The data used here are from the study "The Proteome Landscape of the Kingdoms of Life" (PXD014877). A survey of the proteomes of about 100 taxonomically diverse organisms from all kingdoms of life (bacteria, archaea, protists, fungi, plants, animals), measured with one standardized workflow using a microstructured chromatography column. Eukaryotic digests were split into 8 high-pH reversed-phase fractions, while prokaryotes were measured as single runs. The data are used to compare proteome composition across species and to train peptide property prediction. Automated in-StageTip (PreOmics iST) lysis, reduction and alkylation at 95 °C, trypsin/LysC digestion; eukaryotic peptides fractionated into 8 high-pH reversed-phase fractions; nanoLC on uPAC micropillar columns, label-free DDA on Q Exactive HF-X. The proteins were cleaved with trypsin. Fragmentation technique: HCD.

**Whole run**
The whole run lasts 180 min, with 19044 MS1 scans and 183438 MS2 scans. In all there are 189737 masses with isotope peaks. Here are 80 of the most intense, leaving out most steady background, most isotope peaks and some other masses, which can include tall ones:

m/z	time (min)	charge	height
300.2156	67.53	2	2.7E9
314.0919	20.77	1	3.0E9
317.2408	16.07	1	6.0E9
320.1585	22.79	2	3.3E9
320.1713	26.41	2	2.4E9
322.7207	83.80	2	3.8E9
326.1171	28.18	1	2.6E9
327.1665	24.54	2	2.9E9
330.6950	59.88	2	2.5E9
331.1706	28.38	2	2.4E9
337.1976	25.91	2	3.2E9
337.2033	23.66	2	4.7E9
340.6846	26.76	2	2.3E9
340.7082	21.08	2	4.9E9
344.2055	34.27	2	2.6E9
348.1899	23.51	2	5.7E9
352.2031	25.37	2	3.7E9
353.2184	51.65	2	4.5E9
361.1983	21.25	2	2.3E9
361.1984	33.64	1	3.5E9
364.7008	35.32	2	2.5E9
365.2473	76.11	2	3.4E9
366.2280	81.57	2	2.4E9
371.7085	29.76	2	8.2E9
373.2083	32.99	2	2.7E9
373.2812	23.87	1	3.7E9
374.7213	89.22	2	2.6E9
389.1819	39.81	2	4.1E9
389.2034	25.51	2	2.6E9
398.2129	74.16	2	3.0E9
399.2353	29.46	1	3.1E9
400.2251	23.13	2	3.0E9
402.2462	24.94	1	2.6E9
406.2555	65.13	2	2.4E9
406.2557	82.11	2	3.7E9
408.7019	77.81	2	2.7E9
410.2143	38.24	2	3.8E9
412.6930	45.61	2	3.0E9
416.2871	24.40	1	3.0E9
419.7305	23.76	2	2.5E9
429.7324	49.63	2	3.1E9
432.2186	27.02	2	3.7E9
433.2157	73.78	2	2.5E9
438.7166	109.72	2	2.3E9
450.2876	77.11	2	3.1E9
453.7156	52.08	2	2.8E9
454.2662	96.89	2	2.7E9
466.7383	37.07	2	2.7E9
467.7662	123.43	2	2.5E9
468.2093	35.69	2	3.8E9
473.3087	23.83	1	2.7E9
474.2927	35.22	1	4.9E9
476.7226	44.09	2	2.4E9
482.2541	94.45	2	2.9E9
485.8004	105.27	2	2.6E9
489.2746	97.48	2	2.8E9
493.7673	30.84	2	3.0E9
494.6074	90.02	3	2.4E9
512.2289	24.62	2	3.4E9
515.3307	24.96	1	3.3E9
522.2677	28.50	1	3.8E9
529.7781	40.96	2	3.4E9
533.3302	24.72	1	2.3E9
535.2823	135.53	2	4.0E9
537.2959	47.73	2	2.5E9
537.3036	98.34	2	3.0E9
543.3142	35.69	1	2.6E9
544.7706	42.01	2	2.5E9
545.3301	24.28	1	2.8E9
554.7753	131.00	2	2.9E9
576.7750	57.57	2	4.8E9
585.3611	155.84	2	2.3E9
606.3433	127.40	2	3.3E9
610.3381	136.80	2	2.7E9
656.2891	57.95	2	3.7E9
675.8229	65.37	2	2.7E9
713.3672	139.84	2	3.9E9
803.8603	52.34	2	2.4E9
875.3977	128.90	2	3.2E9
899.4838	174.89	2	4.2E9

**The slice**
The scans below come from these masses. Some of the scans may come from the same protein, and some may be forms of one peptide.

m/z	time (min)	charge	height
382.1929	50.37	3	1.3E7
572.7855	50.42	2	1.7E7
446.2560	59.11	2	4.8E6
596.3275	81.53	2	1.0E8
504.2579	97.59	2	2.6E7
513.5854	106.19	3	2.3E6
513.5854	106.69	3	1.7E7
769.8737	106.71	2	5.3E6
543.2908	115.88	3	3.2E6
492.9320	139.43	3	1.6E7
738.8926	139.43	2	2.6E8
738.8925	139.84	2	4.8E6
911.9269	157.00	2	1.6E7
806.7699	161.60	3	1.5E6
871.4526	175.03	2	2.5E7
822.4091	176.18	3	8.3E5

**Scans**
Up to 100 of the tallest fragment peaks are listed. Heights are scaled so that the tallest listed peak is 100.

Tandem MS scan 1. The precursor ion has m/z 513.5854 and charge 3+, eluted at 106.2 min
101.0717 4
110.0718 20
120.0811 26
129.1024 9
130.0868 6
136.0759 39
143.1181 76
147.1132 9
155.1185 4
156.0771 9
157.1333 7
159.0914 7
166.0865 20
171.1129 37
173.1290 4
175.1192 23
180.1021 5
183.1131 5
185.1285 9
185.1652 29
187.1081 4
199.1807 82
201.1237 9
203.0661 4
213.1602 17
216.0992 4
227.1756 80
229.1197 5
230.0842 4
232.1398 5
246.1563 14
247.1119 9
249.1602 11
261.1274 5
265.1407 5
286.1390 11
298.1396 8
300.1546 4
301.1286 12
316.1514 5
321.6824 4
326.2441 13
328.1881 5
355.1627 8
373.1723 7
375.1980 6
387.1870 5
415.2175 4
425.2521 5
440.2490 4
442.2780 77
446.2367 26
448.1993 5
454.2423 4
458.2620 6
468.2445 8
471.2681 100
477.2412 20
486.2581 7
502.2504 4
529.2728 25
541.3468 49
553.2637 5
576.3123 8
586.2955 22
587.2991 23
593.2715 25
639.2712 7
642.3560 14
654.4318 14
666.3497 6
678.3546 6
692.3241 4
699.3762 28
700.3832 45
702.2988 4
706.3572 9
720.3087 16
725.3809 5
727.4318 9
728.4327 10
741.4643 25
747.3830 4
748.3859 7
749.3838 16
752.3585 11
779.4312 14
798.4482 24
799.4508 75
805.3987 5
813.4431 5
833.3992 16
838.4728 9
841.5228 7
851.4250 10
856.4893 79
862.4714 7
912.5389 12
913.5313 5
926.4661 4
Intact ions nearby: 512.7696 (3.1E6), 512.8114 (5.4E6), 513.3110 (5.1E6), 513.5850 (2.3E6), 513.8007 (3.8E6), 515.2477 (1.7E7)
Interpretation: YHFNTGLLM[Oxidation]AEAR
Probability correct: 0.90
Source protein: Glutamine--tRNA ligase (RCJMB04_22h1, Q5F3C0)
Fragment annotation: 110.0718 = imm H, 120.0811 = imm F, 136.0759 = imm Y, 175.1192 = y1, 246.1563 = y2, 301.1286 = b2, 375.1980 = y3, 446.2367 = y4, 448.1993 = b3, 529.2728 = y5-CH4SO, 593.2715 = y5, 642.3560 = y6-CH4SO, 702.2988 = b6-H2O, 706.3572 = y6, 720.3087 = b6, 805.3987 = a7, 833.3992 = b7

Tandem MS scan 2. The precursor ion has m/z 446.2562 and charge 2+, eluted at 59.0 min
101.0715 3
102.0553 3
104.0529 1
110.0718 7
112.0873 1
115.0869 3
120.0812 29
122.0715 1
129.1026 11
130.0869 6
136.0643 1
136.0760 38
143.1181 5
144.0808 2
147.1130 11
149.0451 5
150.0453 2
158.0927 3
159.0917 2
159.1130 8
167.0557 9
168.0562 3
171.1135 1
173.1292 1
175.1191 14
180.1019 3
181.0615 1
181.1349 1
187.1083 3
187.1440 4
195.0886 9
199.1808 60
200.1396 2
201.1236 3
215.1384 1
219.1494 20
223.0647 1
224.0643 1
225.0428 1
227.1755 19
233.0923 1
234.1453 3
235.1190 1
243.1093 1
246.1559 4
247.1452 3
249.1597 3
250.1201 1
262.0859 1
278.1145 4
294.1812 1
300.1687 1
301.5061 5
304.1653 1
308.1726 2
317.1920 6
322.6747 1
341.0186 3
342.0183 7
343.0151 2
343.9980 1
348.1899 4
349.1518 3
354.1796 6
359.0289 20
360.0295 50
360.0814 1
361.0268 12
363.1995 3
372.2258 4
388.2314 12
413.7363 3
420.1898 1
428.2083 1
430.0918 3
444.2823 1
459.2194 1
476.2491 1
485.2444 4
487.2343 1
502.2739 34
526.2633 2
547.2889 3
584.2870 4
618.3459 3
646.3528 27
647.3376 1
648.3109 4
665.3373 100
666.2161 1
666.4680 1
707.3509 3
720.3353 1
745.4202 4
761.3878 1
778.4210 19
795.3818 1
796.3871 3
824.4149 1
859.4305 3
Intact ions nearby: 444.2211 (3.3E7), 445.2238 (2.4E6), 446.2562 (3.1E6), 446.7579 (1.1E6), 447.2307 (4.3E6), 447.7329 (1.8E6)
Interpretation: LLYNAAAR
Probability correct: 0.99
Source protein: Glutamine--tRNA ligase (RCJMB04_22h1, Q5F3C0)
Fragment annotation: 112.0873 = imm R-NH3, 136.0760 = imm Y, 158.0927 = y1-NH3, 175.1191 = y1, 199.1808 = a2, 227.1755 = b2, 246.1559 = y2, 250.1201 = YN-CO internal, 278.1145 = YN internal, 300.1687 = y3-NH3, 317.1920 = y3, 349.1518 = YNA internal, 372.2258 = b3-H2O, 388.2314 = y4, 420.1898 = YNAA internal, 485.2444 = y5-NH3, 502.2739 = y5, 646.3528 = b6, 648.3109 = y6-NH3, 665.3373 = y6, 761.3878 = y7-NH3, 778.4210 = y7

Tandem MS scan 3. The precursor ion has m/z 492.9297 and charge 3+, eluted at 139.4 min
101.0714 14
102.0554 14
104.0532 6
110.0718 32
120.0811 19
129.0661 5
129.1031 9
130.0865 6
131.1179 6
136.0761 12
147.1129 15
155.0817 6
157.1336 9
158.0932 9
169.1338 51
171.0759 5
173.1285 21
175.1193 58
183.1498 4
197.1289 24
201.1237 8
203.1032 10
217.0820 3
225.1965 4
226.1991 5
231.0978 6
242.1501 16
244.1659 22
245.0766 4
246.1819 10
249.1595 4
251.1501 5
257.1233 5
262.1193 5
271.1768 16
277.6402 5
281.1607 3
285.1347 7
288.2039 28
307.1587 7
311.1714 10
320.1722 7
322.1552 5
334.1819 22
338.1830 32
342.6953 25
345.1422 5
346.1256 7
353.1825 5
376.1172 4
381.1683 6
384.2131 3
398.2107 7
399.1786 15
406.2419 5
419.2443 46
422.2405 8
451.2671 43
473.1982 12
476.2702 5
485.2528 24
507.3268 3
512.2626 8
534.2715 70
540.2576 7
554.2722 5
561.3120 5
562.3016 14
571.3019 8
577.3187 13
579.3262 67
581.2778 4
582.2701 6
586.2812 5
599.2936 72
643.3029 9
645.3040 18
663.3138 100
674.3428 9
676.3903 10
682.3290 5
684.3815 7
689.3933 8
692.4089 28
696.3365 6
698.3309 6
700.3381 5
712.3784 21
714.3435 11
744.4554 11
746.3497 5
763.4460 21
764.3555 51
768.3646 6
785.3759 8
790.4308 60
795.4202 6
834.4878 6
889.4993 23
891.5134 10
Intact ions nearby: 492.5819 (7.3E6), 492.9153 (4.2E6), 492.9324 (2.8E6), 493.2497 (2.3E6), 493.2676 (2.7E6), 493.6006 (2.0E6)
Interpretation: TDQQLGAALQYLR
Probability correct: 0.99
Source protein: Glutamine--tRNA ligase (RCJMB04_22h1, Q5F3C0)
Fragment annotation: 101.0714 = imm Q, 136.0761 = imm Y, 158.0932 = y1-NH3, 175.1193 = y1, 217.0820 = b2, 242.1501 = LGA internal, 271.1768 = y2-NH3, 288.2039 = y2, 345.1422 = b3, 451.2671 = y3, 473.1982 = b4, 561.3120 = y4-H2O, 562.3016 = y4-NH3, 579.3262 = y4, 586.2812 = b5, 643.3029 = b6, 692.4089 = y5, 696.3365 = b7-H2O, 714.3435 = b7, 763.4460 = y6, 785.3759 = b8, 834.4878 = y7, 891.5134 = y8

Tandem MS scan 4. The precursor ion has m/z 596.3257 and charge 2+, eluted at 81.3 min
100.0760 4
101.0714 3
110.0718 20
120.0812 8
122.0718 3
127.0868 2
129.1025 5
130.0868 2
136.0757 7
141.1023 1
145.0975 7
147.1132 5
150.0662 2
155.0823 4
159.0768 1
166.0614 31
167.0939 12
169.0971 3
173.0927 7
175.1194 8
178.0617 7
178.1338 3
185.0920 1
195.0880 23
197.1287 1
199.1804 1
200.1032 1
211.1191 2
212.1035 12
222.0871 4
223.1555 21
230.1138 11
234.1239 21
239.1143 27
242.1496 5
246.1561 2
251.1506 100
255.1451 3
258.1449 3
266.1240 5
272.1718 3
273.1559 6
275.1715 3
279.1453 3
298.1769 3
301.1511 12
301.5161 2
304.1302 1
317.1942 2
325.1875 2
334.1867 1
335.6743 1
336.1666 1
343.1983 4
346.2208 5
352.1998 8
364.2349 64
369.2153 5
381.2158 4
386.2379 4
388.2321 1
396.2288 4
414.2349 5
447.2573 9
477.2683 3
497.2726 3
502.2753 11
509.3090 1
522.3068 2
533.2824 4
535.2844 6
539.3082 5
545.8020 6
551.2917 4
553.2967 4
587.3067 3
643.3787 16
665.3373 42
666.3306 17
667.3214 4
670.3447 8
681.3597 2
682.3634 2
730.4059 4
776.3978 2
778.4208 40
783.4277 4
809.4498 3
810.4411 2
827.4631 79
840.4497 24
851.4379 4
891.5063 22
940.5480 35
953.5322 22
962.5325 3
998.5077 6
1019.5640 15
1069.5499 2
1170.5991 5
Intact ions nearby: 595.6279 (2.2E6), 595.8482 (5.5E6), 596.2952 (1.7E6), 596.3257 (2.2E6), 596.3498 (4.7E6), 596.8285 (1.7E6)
Compared with scan 2, the neutral mass is about 300.14 Da heavier. The peaks in common include scan 2's y1, y2, y3, y4, y5, y6 and y7.
Interpretation: ATGALLYNAAAR
Probability correct: 0.99
Source protein: Glutamine--tRNA ligase (RCJMB04_22h1, Q5F3C0)
Fragment annotation: 136.0757 = imm Y, 145.0975 = a2, 155.0823 = b2-H2O, 173.0927 = b2, 175.1194 = y1, 212.1035 = b3-H2O, 230.1138 = b3, 242.1496 = GAL internal, 246.1561 = y2, 273.1559 = a4, 301.1511 = b4, 317.1942 = y3, 343.1983 = TGAL internal, 386.2379 = a5, 388.2321 = y4, 396.2288 = b5-H2O, 414.2349 = b5, 502.2753 = y5, 509.3090 = b6-H2O, 665.3373 = y6, 778.4208 = y7, 891.5063 = y8, 1019.5640 = y10

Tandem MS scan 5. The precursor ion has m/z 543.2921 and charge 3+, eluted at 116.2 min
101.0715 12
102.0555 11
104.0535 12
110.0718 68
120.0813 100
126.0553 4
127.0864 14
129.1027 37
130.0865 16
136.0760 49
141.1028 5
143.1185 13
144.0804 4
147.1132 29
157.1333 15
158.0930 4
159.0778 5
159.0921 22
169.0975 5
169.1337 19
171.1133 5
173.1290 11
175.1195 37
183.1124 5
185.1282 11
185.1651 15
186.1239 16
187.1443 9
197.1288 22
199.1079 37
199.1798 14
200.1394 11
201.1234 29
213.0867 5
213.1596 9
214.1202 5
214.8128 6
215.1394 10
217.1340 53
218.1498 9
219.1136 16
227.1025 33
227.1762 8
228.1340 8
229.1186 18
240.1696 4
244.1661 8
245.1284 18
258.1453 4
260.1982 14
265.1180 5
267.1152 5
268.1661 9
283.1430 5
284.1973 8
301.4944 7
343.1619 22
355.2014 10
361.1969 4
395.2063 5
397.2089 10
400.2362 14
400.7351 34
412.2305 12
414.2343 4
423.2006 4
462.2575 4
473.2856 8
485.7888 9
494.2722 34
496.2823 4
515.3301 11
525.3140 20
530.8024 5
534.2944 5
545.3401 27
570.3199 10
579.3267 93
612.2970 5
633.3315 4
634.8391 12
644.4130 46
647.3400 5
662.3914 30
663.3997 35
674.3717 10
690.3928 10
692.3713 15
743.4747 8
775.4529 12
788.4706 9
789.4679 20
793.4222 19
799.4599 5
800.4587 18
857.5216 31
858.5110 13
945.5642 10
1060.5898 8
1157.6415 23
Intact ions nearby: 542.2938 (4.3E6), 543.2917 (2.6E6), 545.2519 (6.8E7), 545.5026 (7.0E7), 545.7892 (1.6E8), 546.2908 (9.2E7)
Interpretation: FPPEPN[Deamidated]GILHIGHAK
Probability correct: 0.99
Source protein: Glutamine--tRNA ligase (RCJMB04_22h1, Q5F3C0) (or a close relative)
Fragment annotation: 102.0555 = imm E, 110.0718 = imm H, 120.0813 = imm F, 129.1027 = y1-H2O, 130.0865 = y1-NH3, 147.1132 = y1, 200.1394 = y2-H2O, 201.1234 = y2-NH3, 217.1340 = a2, 218.1498 = y2, 245.1284 = b2, 284.1973 = GIL internal, 395.2063 = y4-NH3, 412.2305 = y4, 473.2856 = y9²⁺, 494.2722 = y14³⁺, 525.3140 = y5, 530.8024 = y10²⁺, 579.3267 = y11²⁺, 633.3315 = PN[Deamidated]GILH internal, 634.8391 = y12-H2O²⁺, 692.3713 = y13²⁺, 775.4529 = y7, 945.5642 = y9, 1060.5898 = y10, 1157.6415 = y11

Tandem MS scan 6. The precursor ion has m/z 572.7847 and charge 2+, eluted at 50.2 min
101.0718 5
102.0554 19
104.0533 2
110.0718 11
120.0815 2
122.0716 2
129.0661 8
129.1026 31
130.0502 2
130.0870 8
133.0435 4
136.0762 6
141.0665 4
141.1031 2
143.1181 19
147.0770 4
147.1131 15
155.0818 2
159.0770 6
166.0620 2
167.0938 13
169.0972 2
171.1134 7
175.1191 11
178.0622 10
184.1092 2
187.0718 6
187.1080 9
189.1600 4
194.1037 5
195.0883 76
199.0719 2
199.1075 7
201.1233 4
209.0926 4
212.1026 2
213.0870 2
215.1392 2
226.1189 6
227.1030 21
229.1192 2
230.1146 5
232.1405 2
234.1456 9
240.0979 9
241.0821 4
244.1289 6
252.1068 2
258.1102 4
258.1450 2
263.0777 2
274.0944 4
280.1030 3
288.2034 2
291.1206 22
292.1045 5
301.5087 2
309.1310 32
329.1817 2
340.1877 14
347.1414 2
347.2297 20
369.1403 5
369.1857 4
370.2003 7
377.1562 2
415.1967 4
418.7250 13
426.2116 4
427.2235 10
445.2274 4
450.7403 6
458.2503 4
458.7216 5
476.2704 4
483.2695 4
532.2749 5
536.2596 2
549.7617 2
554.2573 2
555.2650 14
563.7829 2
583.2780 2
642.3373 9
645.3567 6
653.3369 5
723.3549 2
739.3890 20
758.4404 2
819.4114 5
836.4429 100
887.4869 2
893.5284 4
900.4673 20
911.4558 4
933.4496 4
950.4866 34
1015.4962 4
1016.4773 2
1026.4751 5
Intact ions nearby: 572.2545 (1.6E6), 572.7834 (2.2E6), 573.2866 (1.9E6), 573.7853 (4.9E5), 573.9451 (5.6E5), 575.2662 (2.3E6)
Interpretation: GHNPPPSPWR
Probability correct: 0.90
Source protein: Glutamine--tRNA ligase (RCJMB04_22h1, Q5F3C0)
Fragment annotation: 110.0718 = imm H, 167.0938 = a2, 175.1191 = y1, 184.1092 = NP-CO internal, 195.0883 = b2, 212.1026 = NP internal, 291.1206 = b3-H2O, 292.1045 = b3-NH3, 309.1310 = b3, 370.2003 = y6²⁺, 418.7250 = y7²⁺, 458.2503 = y3, 563.7829 = precursor-H2O²⁺, 642.3373 = y5, 739.3890 = y6, 819.4114 = y7-NH3, 836.4429 = y7, 950.4866 = y8

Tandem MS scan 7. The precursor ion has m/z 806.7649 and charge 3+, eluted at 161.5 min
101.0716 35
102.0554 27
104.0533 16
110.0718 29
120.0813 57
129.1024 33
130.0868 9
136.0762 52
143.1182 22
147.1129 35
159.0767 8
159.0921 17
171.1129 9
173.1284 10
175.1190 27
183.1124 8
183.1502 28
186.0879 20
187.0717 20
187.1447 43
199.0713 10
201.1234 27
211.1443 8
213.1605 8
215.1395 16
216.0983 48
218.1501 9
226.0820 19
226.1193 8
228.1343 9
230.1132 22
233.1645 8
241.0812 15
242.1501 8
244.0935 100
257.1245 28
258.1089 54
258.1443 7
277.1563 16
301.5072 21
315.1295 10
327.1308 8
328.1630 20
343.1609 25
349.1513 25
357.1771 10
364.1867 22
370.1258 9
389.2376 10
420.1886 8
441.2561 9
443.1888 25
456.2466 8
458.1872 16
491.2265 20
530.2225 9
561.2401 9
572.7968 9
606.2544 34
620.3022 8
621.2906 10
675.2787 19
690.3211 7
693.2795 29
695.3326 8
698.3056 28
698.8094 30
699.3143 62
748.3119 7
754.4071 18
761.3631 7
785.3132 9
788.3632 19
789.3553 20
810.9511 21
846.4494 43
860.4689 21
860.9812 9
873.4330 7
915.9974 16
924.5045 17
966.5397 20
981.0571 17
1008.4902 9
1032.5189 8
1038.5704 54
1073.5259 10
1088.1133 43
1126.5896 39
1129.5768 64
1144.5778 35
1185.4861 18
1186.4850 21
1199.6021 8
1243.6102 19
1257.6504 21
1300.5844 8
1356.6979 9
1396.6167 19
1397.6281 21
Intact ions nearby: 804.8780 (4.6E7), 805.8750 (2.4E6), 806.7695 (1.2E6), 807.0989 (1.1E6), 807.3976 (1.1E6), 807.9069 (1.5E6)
Interpretation: NEVDLQVLHLLGPKTE[Carbamidomethyl]ADLEK
Probability correct: 0.30
Alternative assignments: NEVDLQVLHLLGPK[Carbamidomethyl]TEADLEK, probability 0.30; NEVDLQVLHLLGPKTEAD[Carbamidomethyl]LEK, probability 0.10; none of these, probability 0.30
The fragments leave the site open.
Source protein: Glutamine--tRNA ligase (RCJMB04_22h1, Q5F3C0), if the peptide is right
Fragment annotation (best match): 101.0716 = imm Q, 102.0554 = imm E, 110.0718 = imm H, 129.1024 = y1-H2O, 130.0868 = y1-NH3, 147.1129 = y1, 216.0983 = a2, 226.0820 = b2-H2O, 244.0935 = b2, 258.1443 = y2-H2O, 343.1609 = b3, 357.1771 = DLQ internal, 389.2376 = y3, 456.2466 = VDLQ internal, 458.1872 = b4, 572.7968 = y10²⁺, 754.4071 = y13²⁺, 761.3631 = y6, 810.9511 = y14²⁺, 860.4689 = y15²⁺, 915.9974 = y16-NH3²⁺, 924.5045 = y16²⁺, 981.0571 = y17²⁺, 1038.5704 = y18²⁺, 1088.1133 = y19²⁺, 1126.5896 = y10-H2O, 1144.5778 = y10, 1257.6504 = y11

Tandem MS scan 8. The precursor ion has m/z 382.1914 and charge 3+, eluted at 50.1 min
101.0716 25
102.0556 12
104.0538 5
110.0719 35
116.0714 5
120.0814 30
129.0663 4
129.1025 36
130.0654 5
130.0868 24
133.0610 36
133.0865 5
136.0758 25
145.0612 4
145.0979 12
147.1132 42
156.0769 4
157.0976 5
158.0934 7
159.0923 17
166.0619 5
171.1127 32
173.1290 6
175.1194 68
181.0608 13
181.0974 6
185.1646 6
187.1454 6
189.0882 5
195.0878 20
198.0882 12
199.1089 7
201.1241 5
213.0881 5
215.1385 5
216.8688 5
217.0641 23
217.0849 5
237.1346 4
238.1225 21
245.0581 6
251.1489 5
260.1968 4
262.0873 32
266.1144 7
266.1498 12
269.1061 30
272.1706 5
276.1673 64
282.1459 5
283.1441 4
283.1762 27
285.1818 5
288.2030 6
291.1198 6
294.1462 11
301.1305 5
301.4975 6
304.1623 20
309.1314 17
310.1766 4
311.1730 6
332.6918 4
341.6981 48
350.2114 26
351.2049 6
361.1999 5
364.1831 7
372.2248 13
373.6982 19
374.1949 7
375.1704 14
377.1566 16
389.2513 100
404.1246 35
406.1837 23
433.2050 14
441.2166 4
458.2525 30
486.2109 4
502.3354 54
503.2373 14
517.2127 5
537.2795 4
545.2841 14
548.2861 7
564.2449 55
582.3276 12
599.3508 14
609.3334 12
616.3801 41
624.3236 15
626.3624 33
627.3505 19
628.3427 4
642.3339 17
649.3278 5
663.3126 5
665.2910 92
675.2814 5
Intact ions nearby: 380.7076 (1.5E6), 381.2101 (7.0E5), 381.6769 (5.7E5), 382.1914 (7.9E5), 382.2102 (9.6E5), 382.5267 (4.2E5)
Same neutral mass as scan 6, in a different charge state and at about the same time. Shared peaks include scan 6's b2, b3, y1, y3 and y5.
Interpretation: GHNPPPSPWR
Probability correct: 0.95
Source protein: Glutamine--tRNA ligase (RCJMB04_22h1, Q5F3C0)
Fragment annotation: 110.0719 = imm H, 158.0934 = y1-NH3, 159.0923 = imm W, 175.1194 = y1, 195.0878 = b2, 291.1198 = b3-H2O, 309.1314 = b3, 361.1999 = y2, 406.1837 = b4, 458.2525 = y3, 486.2109 = b5-NH3, 503.2373 = b5, 545.2841 = y4, 624.3236 = y5-H2O, 642.3339 = y5

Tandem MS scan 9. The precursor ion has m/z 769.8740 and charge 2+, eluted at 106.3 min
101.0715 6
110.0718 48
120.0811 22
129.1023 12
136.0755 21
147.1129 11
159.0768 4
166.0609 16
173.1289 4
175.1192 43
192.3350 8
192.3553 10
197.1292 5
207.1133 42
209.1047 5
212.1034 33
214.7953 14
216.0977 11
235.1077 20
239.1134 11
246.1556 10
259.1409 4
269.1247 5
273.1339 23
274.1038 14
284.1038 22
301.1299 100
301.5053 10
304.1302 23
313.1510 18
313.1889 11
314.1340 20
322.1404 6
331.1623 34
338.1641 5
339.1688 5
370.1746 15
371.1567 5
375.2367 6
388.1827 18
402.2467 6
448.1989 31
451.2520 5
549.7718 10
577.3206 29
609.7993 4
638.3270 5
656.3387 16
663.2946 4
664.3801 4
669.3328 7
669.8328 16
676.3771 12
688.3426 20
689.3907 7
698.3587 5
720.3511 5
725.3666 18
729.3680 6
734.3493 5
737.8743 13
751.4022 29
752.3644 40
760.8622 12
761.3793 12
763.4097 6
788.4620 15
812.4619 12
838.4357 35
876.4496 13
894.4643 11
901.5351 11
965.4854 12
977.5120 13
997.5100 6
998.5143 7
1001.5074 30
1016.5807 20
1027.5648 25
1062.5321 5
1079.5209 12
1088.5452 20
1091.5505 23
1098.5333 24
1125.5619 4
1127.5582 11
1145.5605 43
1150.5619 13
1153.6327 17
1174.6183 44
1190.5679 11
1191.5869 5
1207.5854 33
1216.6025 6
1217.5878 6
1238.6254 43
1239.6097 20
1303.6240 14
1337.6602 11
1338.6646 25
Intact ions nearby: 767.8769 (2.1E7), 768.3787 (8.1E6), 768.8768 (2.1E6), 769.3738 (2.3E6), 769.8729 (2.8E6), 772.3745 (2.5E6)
Same neutral mass as scan 1, at another charge and at about the same time. The peaks in common include scan 1's b2, b3, y1 and y2.
Interpretation: YHFNTGLLM[Oxidation]AEAR
Probability correct: 0.99
Source protein: Glutamine--tRNA ligase (RCJMB04_22h1, Q5F3C0)
Fragment annotation: 110.0718 = imm H, 120.0811 = imm F, 136.0755 = imm Y, 175.1192 = y1, 246.1556 = y2, 273.1339 = a2, 301.1299 = b2, 448.1989 = b3, 663.2946 = b5, 688.3426 = y12²⁺, 737.8743 = precursor-CH4SO²⁺, 760.8622 = precursor-H2O²⁺, 812.4619 = y8-CH4SO, 876.4496 = y8, 977.5120 = y9, 1091.5505 = y10, 1174.6183 = y11-CH4SO, 1238.6254 = y11

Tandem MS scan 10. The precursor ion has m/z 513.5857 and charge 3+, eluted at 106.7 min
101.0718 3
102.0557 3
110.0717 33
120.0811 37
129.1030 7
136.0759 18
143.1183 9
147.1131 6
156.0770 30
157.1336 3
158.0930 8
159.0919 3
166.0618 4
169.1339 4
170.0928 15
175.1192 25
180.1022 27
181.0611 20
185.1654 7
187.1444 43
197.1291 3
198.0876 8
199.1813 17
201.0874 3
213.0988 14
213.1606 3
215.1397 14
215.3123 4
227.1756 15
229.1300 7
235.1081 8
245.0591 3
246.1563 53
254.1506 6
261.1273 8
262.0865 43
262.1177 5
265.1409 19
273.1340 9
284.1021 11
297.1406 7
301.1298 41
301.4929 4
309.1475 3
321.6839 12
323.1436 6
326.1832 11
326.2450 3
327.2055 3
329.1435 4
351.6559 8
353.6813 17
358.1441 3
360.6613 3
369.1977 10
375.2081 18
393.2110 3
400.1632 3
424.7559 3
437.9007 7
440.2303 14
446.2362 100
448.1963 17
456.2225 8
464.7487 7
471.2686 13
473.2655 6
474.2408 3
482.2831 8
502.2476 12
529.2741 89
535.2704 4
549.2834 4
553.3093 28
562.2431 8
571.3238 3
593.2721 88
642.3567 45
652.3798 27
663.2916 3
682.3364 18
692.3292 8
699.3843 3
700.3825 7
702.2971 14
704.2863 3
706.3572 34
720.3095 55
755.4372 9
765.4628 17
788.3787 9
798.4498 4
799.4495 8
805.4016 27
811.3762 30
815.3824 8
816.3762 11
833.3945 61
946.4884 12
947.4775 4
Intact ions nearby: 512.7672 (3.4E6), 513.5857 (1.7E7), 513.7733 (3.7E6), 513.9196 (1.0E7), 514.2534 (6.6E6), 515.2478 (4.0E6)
The same precursor as scan 1. Recurring here: that scan's b3, b6, b7, y1, y2, y4, y5 and y6.
Interpretation: YHFNTGLLM[Oxidation]AEAR
Probability correct: 0.99
Source protein: Glutamine--tRNA ligase (RCJMB04_22h1, Q5F3C0)
Fragment annotation: 102.0557 = imm E, 110.0717 = imm H, 120.0811 = imm F, 136.0759 = imm Y, 158.0930 = y1-NH3, 175.1192 = y1, 199.1813 = LL-CO internal, 201.0874 = AE internal, 227.1756 = LL internal, 229.1300 = y2-NH3, 246.1563 = y2, 261.1273 = LM[Oxidation] internal, 262.1177 = FN internal, 265.1409 = y5-CH4SO²⁺, 273.1340 = a2, 297.1406 = y5²⁺, 301.1298 = b2, 321.6839 = y6-CH4SO²⁺, 323.1436 = b5-H2O²⁺, 351.6559 = b6-H2O²⁺, 353.6813 = y6²⁺, 360.6613 = b6²⁺, 446.2362 = y4, 448.1963 = b3, 529.2741 = y5-CH4SO, 562.2431 = b4, 593.2721 = y5, 642.3567 = y6-CH4SO, 663.2916 = b5, 702.2971 = b6-H2O, 706.3572 = y6, 720.3095 = b6, 755.4372 = y7-CH4SO, 805.4016 = a7, 815.3824 = b7-H2O, 816.3762 = b7-NH3, 833.3945 = b7, 946.4884 = b8

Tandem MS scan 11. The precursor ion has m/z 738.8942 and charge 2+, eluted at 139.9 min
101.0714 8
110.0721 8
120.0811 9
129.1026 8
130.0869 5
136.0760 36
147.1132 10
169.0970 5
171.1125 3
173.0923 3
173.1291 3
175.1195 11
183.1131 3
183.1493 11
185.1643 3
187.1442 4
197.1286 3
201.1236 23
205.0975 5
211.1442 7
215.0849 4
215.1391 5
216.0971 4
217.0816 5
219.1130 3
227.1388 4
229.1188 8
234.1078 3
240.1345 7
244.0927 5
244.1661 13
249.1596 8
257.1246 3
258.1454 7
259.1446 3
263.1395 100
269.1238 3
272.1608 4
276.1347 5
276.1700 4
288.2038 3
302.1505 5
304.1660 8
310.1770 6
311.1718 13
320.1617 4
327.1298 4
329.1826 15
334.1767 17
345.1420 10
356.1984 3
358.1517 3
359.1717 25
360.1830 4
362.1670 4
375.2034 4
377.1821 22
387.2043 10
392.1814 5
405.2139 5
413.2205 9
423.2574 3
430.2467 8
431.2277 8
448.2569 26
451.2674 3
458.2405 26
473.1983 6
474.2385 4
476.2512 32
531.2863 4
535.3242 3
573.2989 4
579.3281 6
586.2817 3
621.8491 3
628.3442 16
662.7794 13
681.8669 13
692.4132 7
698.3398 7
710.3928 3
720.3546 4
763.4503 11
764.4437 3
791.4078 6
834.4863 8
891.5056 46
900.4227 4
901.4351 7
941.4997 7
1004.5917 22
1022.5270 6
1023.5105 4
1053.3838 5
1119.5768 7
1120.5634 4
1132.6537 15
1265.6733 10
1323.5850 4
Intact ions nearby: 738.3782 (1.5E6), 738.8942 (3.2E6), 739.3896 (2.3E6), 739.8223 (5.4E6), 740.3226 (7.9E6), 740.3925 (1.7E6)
Same neutral mass as scan 3, at another charge. The peaks in common include that scan's y1, y2, y3, y4, y5, y6, y7 and y8.
Interpretation: TDQQLGAALQYLR
Probability correct: 0.99
Source protein: Glutamine--tRNA ligase (RCJMB04_22h1, Q5F3C0)
Fragment annotation: 101.0714 = imm Q, 136.0760 = imm Y, 175.1195 = y1, 217.0816 = b2, 288.2038 = y2, 327.1298 = b3-H2O, 345.1420 = b3, 405.2139 = LQY internal, 451.2674 = y3, 473.1983 = b4, 476.2512 = ALQY internal, 579.3281 = y4, 586.2817 = b5, 692.4132 = y5, 763.4503 = y6, 834.4863 = y7, 891.5056 = y8, 1004.5917 = y9, 1132.6537 = y10

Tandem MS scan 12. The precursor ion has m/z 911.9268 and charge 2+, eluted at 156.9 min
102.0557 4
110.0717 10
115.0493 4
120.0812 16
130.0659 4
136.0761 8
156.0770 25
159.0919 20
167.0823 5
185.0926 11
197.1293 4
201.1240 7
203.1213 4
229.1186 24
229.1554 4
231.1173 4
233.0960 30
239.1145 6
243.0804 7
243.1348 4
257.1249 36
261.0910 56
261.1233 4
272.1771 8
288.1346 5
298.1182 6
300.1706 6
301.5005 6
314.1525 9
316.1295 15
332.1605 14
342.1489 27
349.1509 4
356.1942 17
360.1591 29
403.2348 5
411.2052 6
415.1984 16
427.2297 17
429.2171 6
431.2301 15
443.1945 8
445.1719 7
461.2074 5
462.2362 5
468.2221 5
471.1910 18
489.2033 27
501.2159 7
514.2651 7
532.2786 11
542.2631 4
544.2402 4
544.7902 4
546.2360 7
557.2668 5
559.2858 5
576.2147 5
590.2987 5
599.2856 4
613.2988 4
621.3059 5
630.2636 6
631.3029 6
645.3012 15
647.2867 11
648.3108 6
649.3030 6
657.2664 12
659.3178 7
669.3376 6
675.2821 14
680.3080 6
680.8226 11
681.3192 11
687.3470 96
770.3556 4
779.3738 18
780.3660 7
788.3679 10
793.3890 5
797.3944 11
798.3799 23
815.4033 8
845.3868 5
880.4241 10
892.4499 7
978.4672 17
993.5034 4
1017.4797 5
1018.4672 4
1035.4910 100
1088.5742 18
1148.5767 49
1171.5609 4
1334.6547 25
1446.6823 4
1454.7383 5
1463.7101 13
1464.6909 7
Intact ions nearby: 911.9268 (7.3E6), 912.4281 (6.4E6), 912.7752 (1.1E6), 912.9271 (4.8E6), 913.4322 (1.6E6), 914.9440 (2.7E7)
Interpretation: EMVEWLGYQPYAVTH
Probability correct: 0.99
Source protein: Glutamine--tRNA ligase (RCJMB04_22h1, Q5F3C0)
Fragment annotation: 102.0557 = a1, 110.0717 = imm H, 136.0761 = imm Y, 156.0770 = y1, 159.0919 = imm W, 201.1240 = VT internal, 203.1213 = MV-CO internal, 229.1186 = VE internal, 231.1173 = MV internal, 233.0960 = a2, 239.1145 = y2-H2O, 243.0804 = b2-H2O, 257.1249 = y2, 261.0910 = b2, 261.1233 = PY internal, 272.1771 = WL-CO internal, 288.1346 = EW-CO internal, 298.1182 = EW-H2O internal, 300.1706 = WL internal, 316.1295 = EW internal, 332.1605 = a3, 342.1489 = b3-H2O, 349.1509 = GYQ internal, 356.1942 = y3, 360.1591 = b3, 411.2052 = EWL-H2O internal, 415.1984 = VEW internal, 427.2297 = y4, 429.2171 = EWL internal, 431.2301 = PYAV internal, 461.2074 = a4, 462.2362 = LGYQ internal, 471.1910 = b4-H2O, 489.2033 = b4, 532.2786 = PYAVT internal, 546.2360 = MVEW internal, 590.2987 = y5, 647.2867 = a5, 657.2664 = b5-H2O, 659.3178 = y11-NH3²⁺, 669.3376 = y6-H2O, 675.2821 = b5, 687.3470 = y6, 770.3556 = b6-H2O, 788.3679 = b6, 797.3944 = y7-H2O, 798.3799 = y7-NH3, 815.4033 = y7, 845.3868 = b7, 978.4672 = y8, 1017.4797 = y9-H2O, 1018.4672 = y9-NH3, 1035.4910 = y9, 1148.5767 = y10, 1334.6547 = y11, 1446.6823 = y12-NH3, 1463.7101 = y12

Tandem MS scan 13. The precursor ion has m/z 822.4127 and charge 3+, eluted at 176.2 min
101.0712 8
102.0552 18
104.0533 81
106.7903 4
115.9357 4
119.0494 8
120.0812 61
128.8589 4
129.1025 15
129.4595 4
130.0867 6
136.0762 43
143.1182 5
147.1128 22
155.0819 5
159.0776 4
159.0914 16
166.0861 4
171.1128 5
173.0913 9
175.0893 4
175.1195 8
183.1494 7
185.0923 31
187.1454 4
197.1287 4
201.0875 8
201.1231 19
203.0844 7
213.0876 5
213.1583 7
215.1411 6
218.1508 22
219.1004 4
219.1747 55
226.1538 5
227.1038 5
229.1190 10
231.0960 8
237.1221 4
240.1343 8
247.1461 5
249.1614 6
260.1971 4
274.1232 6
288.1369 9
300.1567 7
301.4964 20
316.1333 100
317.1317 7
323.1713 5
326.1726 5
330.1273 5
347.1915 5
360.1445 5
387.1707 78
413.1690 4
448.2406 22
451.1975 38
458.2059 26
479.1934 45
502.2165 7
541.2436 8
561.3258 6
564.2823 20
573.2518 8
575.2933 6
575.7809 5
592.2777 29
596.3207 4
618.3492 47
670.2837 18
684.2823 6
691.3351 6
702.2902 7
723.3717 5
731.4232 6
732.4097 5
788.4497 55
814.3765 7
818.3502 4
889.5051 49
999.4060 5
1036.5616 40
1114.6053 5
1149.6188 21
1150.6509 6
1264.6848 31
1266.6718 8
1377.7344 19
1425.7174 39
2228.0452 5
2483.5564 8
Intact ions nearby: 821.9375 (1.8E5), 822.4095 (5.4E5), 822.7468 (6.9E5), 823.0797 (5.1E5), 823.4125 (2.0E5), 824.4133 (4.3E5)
Interpretation: [Acetyl]-AAMAATEEAEALDLFTGIGLTEAK
Probability correct: 0.99
Source protein: Glutamine--tRNA ligase (RCJMB04_22h1, Q5F3C0)
Fragment annotation: 102.0552 = imm E, 104.0533 = imm M, 120.0812 = imm F, 129.1025 = y1-H2O, 130.0867 = y1-NH3, 143.1182 = GI-CO internal, 147.1128 = y1, 155.0819 = AT-H2O internal, 159.0776 = TG internal, 171.1128 = GI internal, 173.0913 = AT internal, 175.0893 = AM-CO internal, 185.0923 = b2, 187.1454 = LT-CO internal, 197.1287 = LT-H2O internal, 201.0875 = EA internal, 201.1231 = y2-NH3, 203.0844 = AM internal, 213.0876 = TE-H2O internal, 215.1411 = LT internal, 218.1508 = y2, 229.1190 = LD internal, 231.0960 = TE internal, 274.1232 = AMA internal, 288.1369 = a3, 300.1567 = ALD internal, 316.1333 = b3, 330.1273 = EEA internal, 347.1915 = y3, 387.1707 = b4, 448.2406 = y4, 458.2059 = b5, 541.2436 = b6-H2O, 561.3258 = y5, 618.3492 = y6, 670.2837 = b7-H2O, 731.4232 = y7, 788.4497 = y8, 889.5051 = y9, 999.4060 = b10-H2O, 1036.5616 = y10, 1264.6848 = y12

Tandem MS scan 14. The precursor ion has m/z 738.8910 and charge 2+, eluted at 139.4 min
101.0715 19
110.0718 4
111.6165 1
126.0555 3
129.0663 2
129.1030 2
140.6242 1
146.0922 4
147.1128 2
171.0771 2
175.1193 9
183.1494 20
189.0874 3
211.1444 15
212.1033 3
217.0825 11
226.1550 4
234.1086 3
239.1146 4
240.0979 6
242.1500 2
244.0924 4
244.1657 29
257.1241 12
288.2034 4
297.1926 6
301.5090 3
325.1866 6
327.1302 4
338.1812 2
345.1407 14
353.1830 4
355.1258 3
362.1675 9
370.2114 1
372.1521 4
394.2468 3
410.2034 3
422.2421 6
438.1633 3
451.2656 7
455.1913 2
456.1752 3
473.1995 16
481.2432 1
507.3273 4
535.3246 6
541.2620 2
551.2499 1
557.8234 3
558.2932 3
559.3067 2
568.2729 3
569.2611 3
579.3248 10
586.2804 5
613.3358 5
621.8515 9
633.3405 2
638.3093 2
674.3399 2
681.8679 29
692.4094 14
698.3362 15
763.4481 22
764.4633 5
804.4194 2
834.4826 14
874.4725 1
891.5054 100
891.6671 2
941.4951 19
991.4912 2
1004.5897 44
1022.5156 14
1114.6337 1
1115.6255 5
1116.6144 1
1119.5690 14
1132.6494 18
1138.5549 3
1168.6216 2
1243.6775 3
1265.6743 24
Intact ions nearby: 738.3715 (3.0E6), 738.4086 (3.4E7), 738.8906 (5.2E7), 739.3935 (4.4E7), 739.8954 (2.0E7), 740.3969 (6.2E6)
Same neutral mass as scan 3, in a different charge state and at about the same time. Recurring here: scan 3's y1, y2, y3, y4, y5, y6, y7 and y8.
Interpretation: TDQQLGAALQYLR
Probability correct: 0.99
Source protein: Glutamine--tRNA ligase (RCJMB04_22h1, Q5F3C0)
Fragment annotation: 101.0715 = imm Q, 129.0663 = GA internal, 175.1193 = y1, 189.0874 = a2, 217.0825 = b2, 242.1500 = QL internal, 244.0924 = DQ internal, 257.1241 = QQ internal, 288.2034 = y2, 327.1302 = b3-H2O, 345.1407 = b3, 370.2114 = QQL internal, 372.1521 = DQQ internal, 451.2656 = y3, 455.1913 = b4-H2O, 456.1752 = b4-NH3, 473.1995 = b4, 568.2729 = b5-H2O, 569.2611 = b5-NH3, 579.3248 = y4, 586.2804 = b5, 692.4094 = y5, 763.4481 = y6, 834.4826 = y7, 874.4725 = y8-NH3, 891.5054 = y8, 1004.5897 = y9, 1115.6255 = y10-NH3, 1132.6494 = y10, 1243.6775 = y11-NH3
Probable second peptide in the scan: LPPGGIPGIDLSDPK (2+), giving 147.1128 = y1, 211.1444 = b2, 244.1657 = y2, 422.2421 = b5, 535.3246 = b6, 559.3067 = y5, 674.3399 = y6, 941.4951 = y9, 1168.6216 = y12, 1265.6743 = y13

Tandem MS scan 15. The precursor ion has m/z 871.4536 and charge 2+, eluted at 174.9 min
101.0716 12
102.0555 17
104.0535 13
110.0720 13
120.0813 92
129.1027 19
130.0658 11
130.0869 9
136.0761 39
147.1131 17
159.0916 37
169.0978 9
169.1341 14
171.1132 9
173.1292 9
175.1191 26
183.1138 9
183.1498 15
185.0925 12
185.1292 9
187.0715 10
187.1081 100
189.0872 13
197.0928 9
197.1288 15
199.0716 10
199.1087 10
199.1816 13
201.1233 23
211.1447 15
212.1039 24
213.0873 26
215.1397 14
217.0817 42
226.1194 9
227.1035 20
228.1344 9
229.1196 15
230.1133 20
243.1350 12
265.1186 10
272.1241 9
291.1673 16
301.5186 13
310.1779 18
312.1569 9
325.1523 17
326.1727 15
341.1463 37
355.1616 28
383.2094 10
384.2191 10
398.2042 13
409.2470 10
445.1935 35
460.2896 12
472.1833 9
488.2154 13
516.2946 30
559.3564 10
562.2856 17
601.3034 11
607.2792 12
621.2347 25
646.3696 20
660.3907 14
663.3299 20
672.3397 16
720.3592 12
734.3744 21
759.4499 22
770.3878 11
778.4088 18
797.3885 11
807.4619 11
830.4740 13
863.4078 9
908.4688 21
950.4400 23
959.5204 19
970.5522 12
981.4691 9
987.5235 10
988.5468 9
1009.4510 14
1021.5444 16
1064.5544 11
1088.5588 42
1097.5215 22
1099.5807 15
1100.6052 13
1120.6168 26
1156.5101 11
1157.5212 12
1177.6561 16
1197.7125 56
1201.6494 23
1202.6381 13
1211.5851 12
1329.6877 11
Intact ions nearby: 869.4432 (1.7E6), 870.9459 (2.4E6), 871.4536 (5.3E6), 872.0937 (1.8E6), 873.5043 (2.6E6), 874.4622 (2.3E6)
Interpretation: VSPEQIEEAVEAVVSR
Probability correct: 0.99
Source protein: Glutamine--tRNA ligase (RCJMB04_22h1, Q5F3C0)
Fragment annotation: 101.0716 = imm Q, 102.0555 = imm E, 169.0978 = b2-H2O, 175.1191 = y1, 187.1081 = b2, 460.2896 = y4, 759.4499 = y7, 778.4088 = y14²⁺, 830.4740 = y8, 959.5204 = y9, 1088.5588 = y10, 1201.6494 = y11, 1211.5851 = b11, 1329.6877 = y12

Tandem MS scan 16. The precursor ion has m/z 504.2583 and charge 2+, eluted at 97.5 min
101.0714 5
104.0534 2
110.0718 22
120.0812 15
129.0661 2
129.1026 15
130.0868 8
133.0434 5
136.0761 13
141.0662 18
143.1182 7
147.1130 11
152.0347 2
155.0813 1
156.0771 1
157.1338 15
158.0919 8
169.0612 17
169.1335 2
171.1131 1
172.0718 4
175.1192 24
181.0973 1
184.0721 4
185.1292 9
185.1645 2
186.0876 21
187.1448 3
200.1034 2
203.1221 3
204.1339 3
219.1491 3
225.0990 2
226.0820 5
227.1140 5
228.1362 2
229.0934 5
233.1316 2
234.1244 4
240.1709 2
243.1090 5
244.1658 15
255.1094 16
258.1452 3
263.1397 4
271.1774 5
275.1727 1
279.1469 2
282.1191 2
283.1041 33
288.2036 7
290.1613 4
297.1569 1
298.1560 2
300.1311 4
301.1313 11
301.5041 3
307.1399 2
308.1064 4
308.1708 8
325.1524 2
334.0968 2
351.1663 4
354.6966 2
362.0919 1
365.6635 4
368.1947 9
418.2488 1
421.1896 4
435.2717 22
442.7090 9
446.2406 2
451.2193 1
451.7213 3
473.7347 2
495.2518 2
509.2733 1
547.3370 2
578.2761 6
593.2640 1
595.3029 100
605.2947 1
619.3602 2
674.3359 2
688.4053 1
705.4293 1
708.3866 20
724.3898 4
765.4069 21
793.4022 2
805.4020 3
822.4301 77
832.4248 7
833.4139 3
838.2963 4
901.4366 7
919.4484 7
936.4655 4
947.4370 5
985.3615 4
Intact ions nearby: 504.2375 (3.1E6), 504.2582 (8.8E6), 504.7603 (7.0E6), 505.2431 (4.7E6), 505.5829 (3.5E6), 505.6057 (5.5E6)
Interpretation: ANGGIC[Carbamidomethyl]FLR
Probability correct: 0.99
Source protein: Glutamine--tRNA ligase (RCJMB04_22h1, Q5F3C0)
Fragment annotation: 120.0812 = imm F, 133.0434 = imm C(cam), 143.1182 = GI-CO internal, 158.0919 = a2, 169.0612 = b2-NH3, 171.1131 = GI internal, 172.0718 = NG internal, 175.1192 = y1, 186.0876 = b2, 225.0990 = b3-H2O, 226.0820 = b3-NH3, 228.1362 = GGI internal, 229.0934 = NGG internal, 243.1090 = b3, 271.1774 = y2-NH3, 282.1191 = b4-H2O, 283.1041 = b4-NH3, 288.2036 = y2, 298.1560 = y4²⁺, 300.1311 = b4, 308.1064 = C[Carbamidomethyl]F internal, 354.6966 = y5²⁺, 418.2488 = y3-NH3, 421.1896 = IC[Carbamidomethyl]F internal, 435.2717 = y3, 495.2518 = precursor-H2O²⁺, 578.2761 = y4-NH3, 595.3029 = y4, 708.3866 = y5, 765.4069 = y6, 805.4020 = y7-NH3, 822.4301 = y7, 919.4484 = y8-NH3, 936.4655 = y8

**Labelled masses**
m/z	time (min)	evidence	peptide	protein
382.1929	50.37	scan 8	GHNPPPSPWR	Glutamine--tRNA ligase (Q5F3C0)
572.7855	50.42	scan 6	GHNPPPSPWR	Glutamine--tRNA ligase (Q5F3C0)
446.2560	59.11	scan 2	LLYNAAAR	Glutamine--tRNA ligase (Q5F3C0)
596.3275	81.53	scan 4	ATGALLYNAAAR	Glutamine--tRNA ligase (Q5F3C0)
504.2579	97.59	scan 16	ANGGIC[Carbamidomethyl]FLR	Glutamine--tRNA ligase (Q5F3C0)
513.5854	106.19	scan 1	YHFNTGLLM[Oxidation]AEAR	Glutamine--tRNA ligase (Q5F3C0)
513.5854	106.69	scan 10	YHFNTGLLM[Oxidation]AEAR	Glutamine--tRNA ligase (Q5F3C0)
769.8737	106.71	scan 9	YHFNTGLLM[Oxidation]AEAR	Glutamine--tRNA ligase (Q5F3C0)
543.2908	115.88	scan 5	FPPEPN[Deamidated]GILHIGHAK	Glutamine--tRNA ligase (Q5F3C0) (or a close relative)
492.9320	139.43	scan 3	TDQQLGAALQYLR	Glutamine--tRNA ligase (Q5F3C0)
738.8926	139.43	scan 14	TDQQLGAALQYLR	Glutamine--tRNA ligase (Q5F3C0)
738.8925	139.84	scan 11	TDQQLGAALQYLR	Glutamine--tRNA ligase (Q5F3C0)
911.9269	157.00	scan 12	EMVEWLGYQPYAVTH	Glutamine--tRNA ligase (Q5F3C0)
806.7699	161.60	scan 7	NEVDLQVLHLLGPKTE[Carbamidomethyl]ADLEK (only a guess)	Glutamine--tRNA ligase (Q5F3C0), if the peptide is right
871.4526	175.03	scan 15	VSPEQIEEAVEAVVSR	Glutamine--tRNA ligase (Q5F3C0)
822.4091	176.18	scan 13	[Acetyl]-AAMAATEEAEALDLFTGIGLTEAK	Glutamine--tRNA ligase (Q5F3C0)

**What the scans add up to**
- Scans 1, 2, 3, 4, 5, 6, 8, 9, 10, 11, 12, 13, 14, 15 and 16: 10 peptides of Glutamine--tRNA ligase (RCJMB04_22h1, Q5F3C0). These scans cover residues 2-25, 57-68, 89-101, 123-138, 148-160, 273-287, 298-306, 325-339 and 372-381 of its 780 residues. 1 of the peptides could also come from a close relative. Scan 7 may belong here too.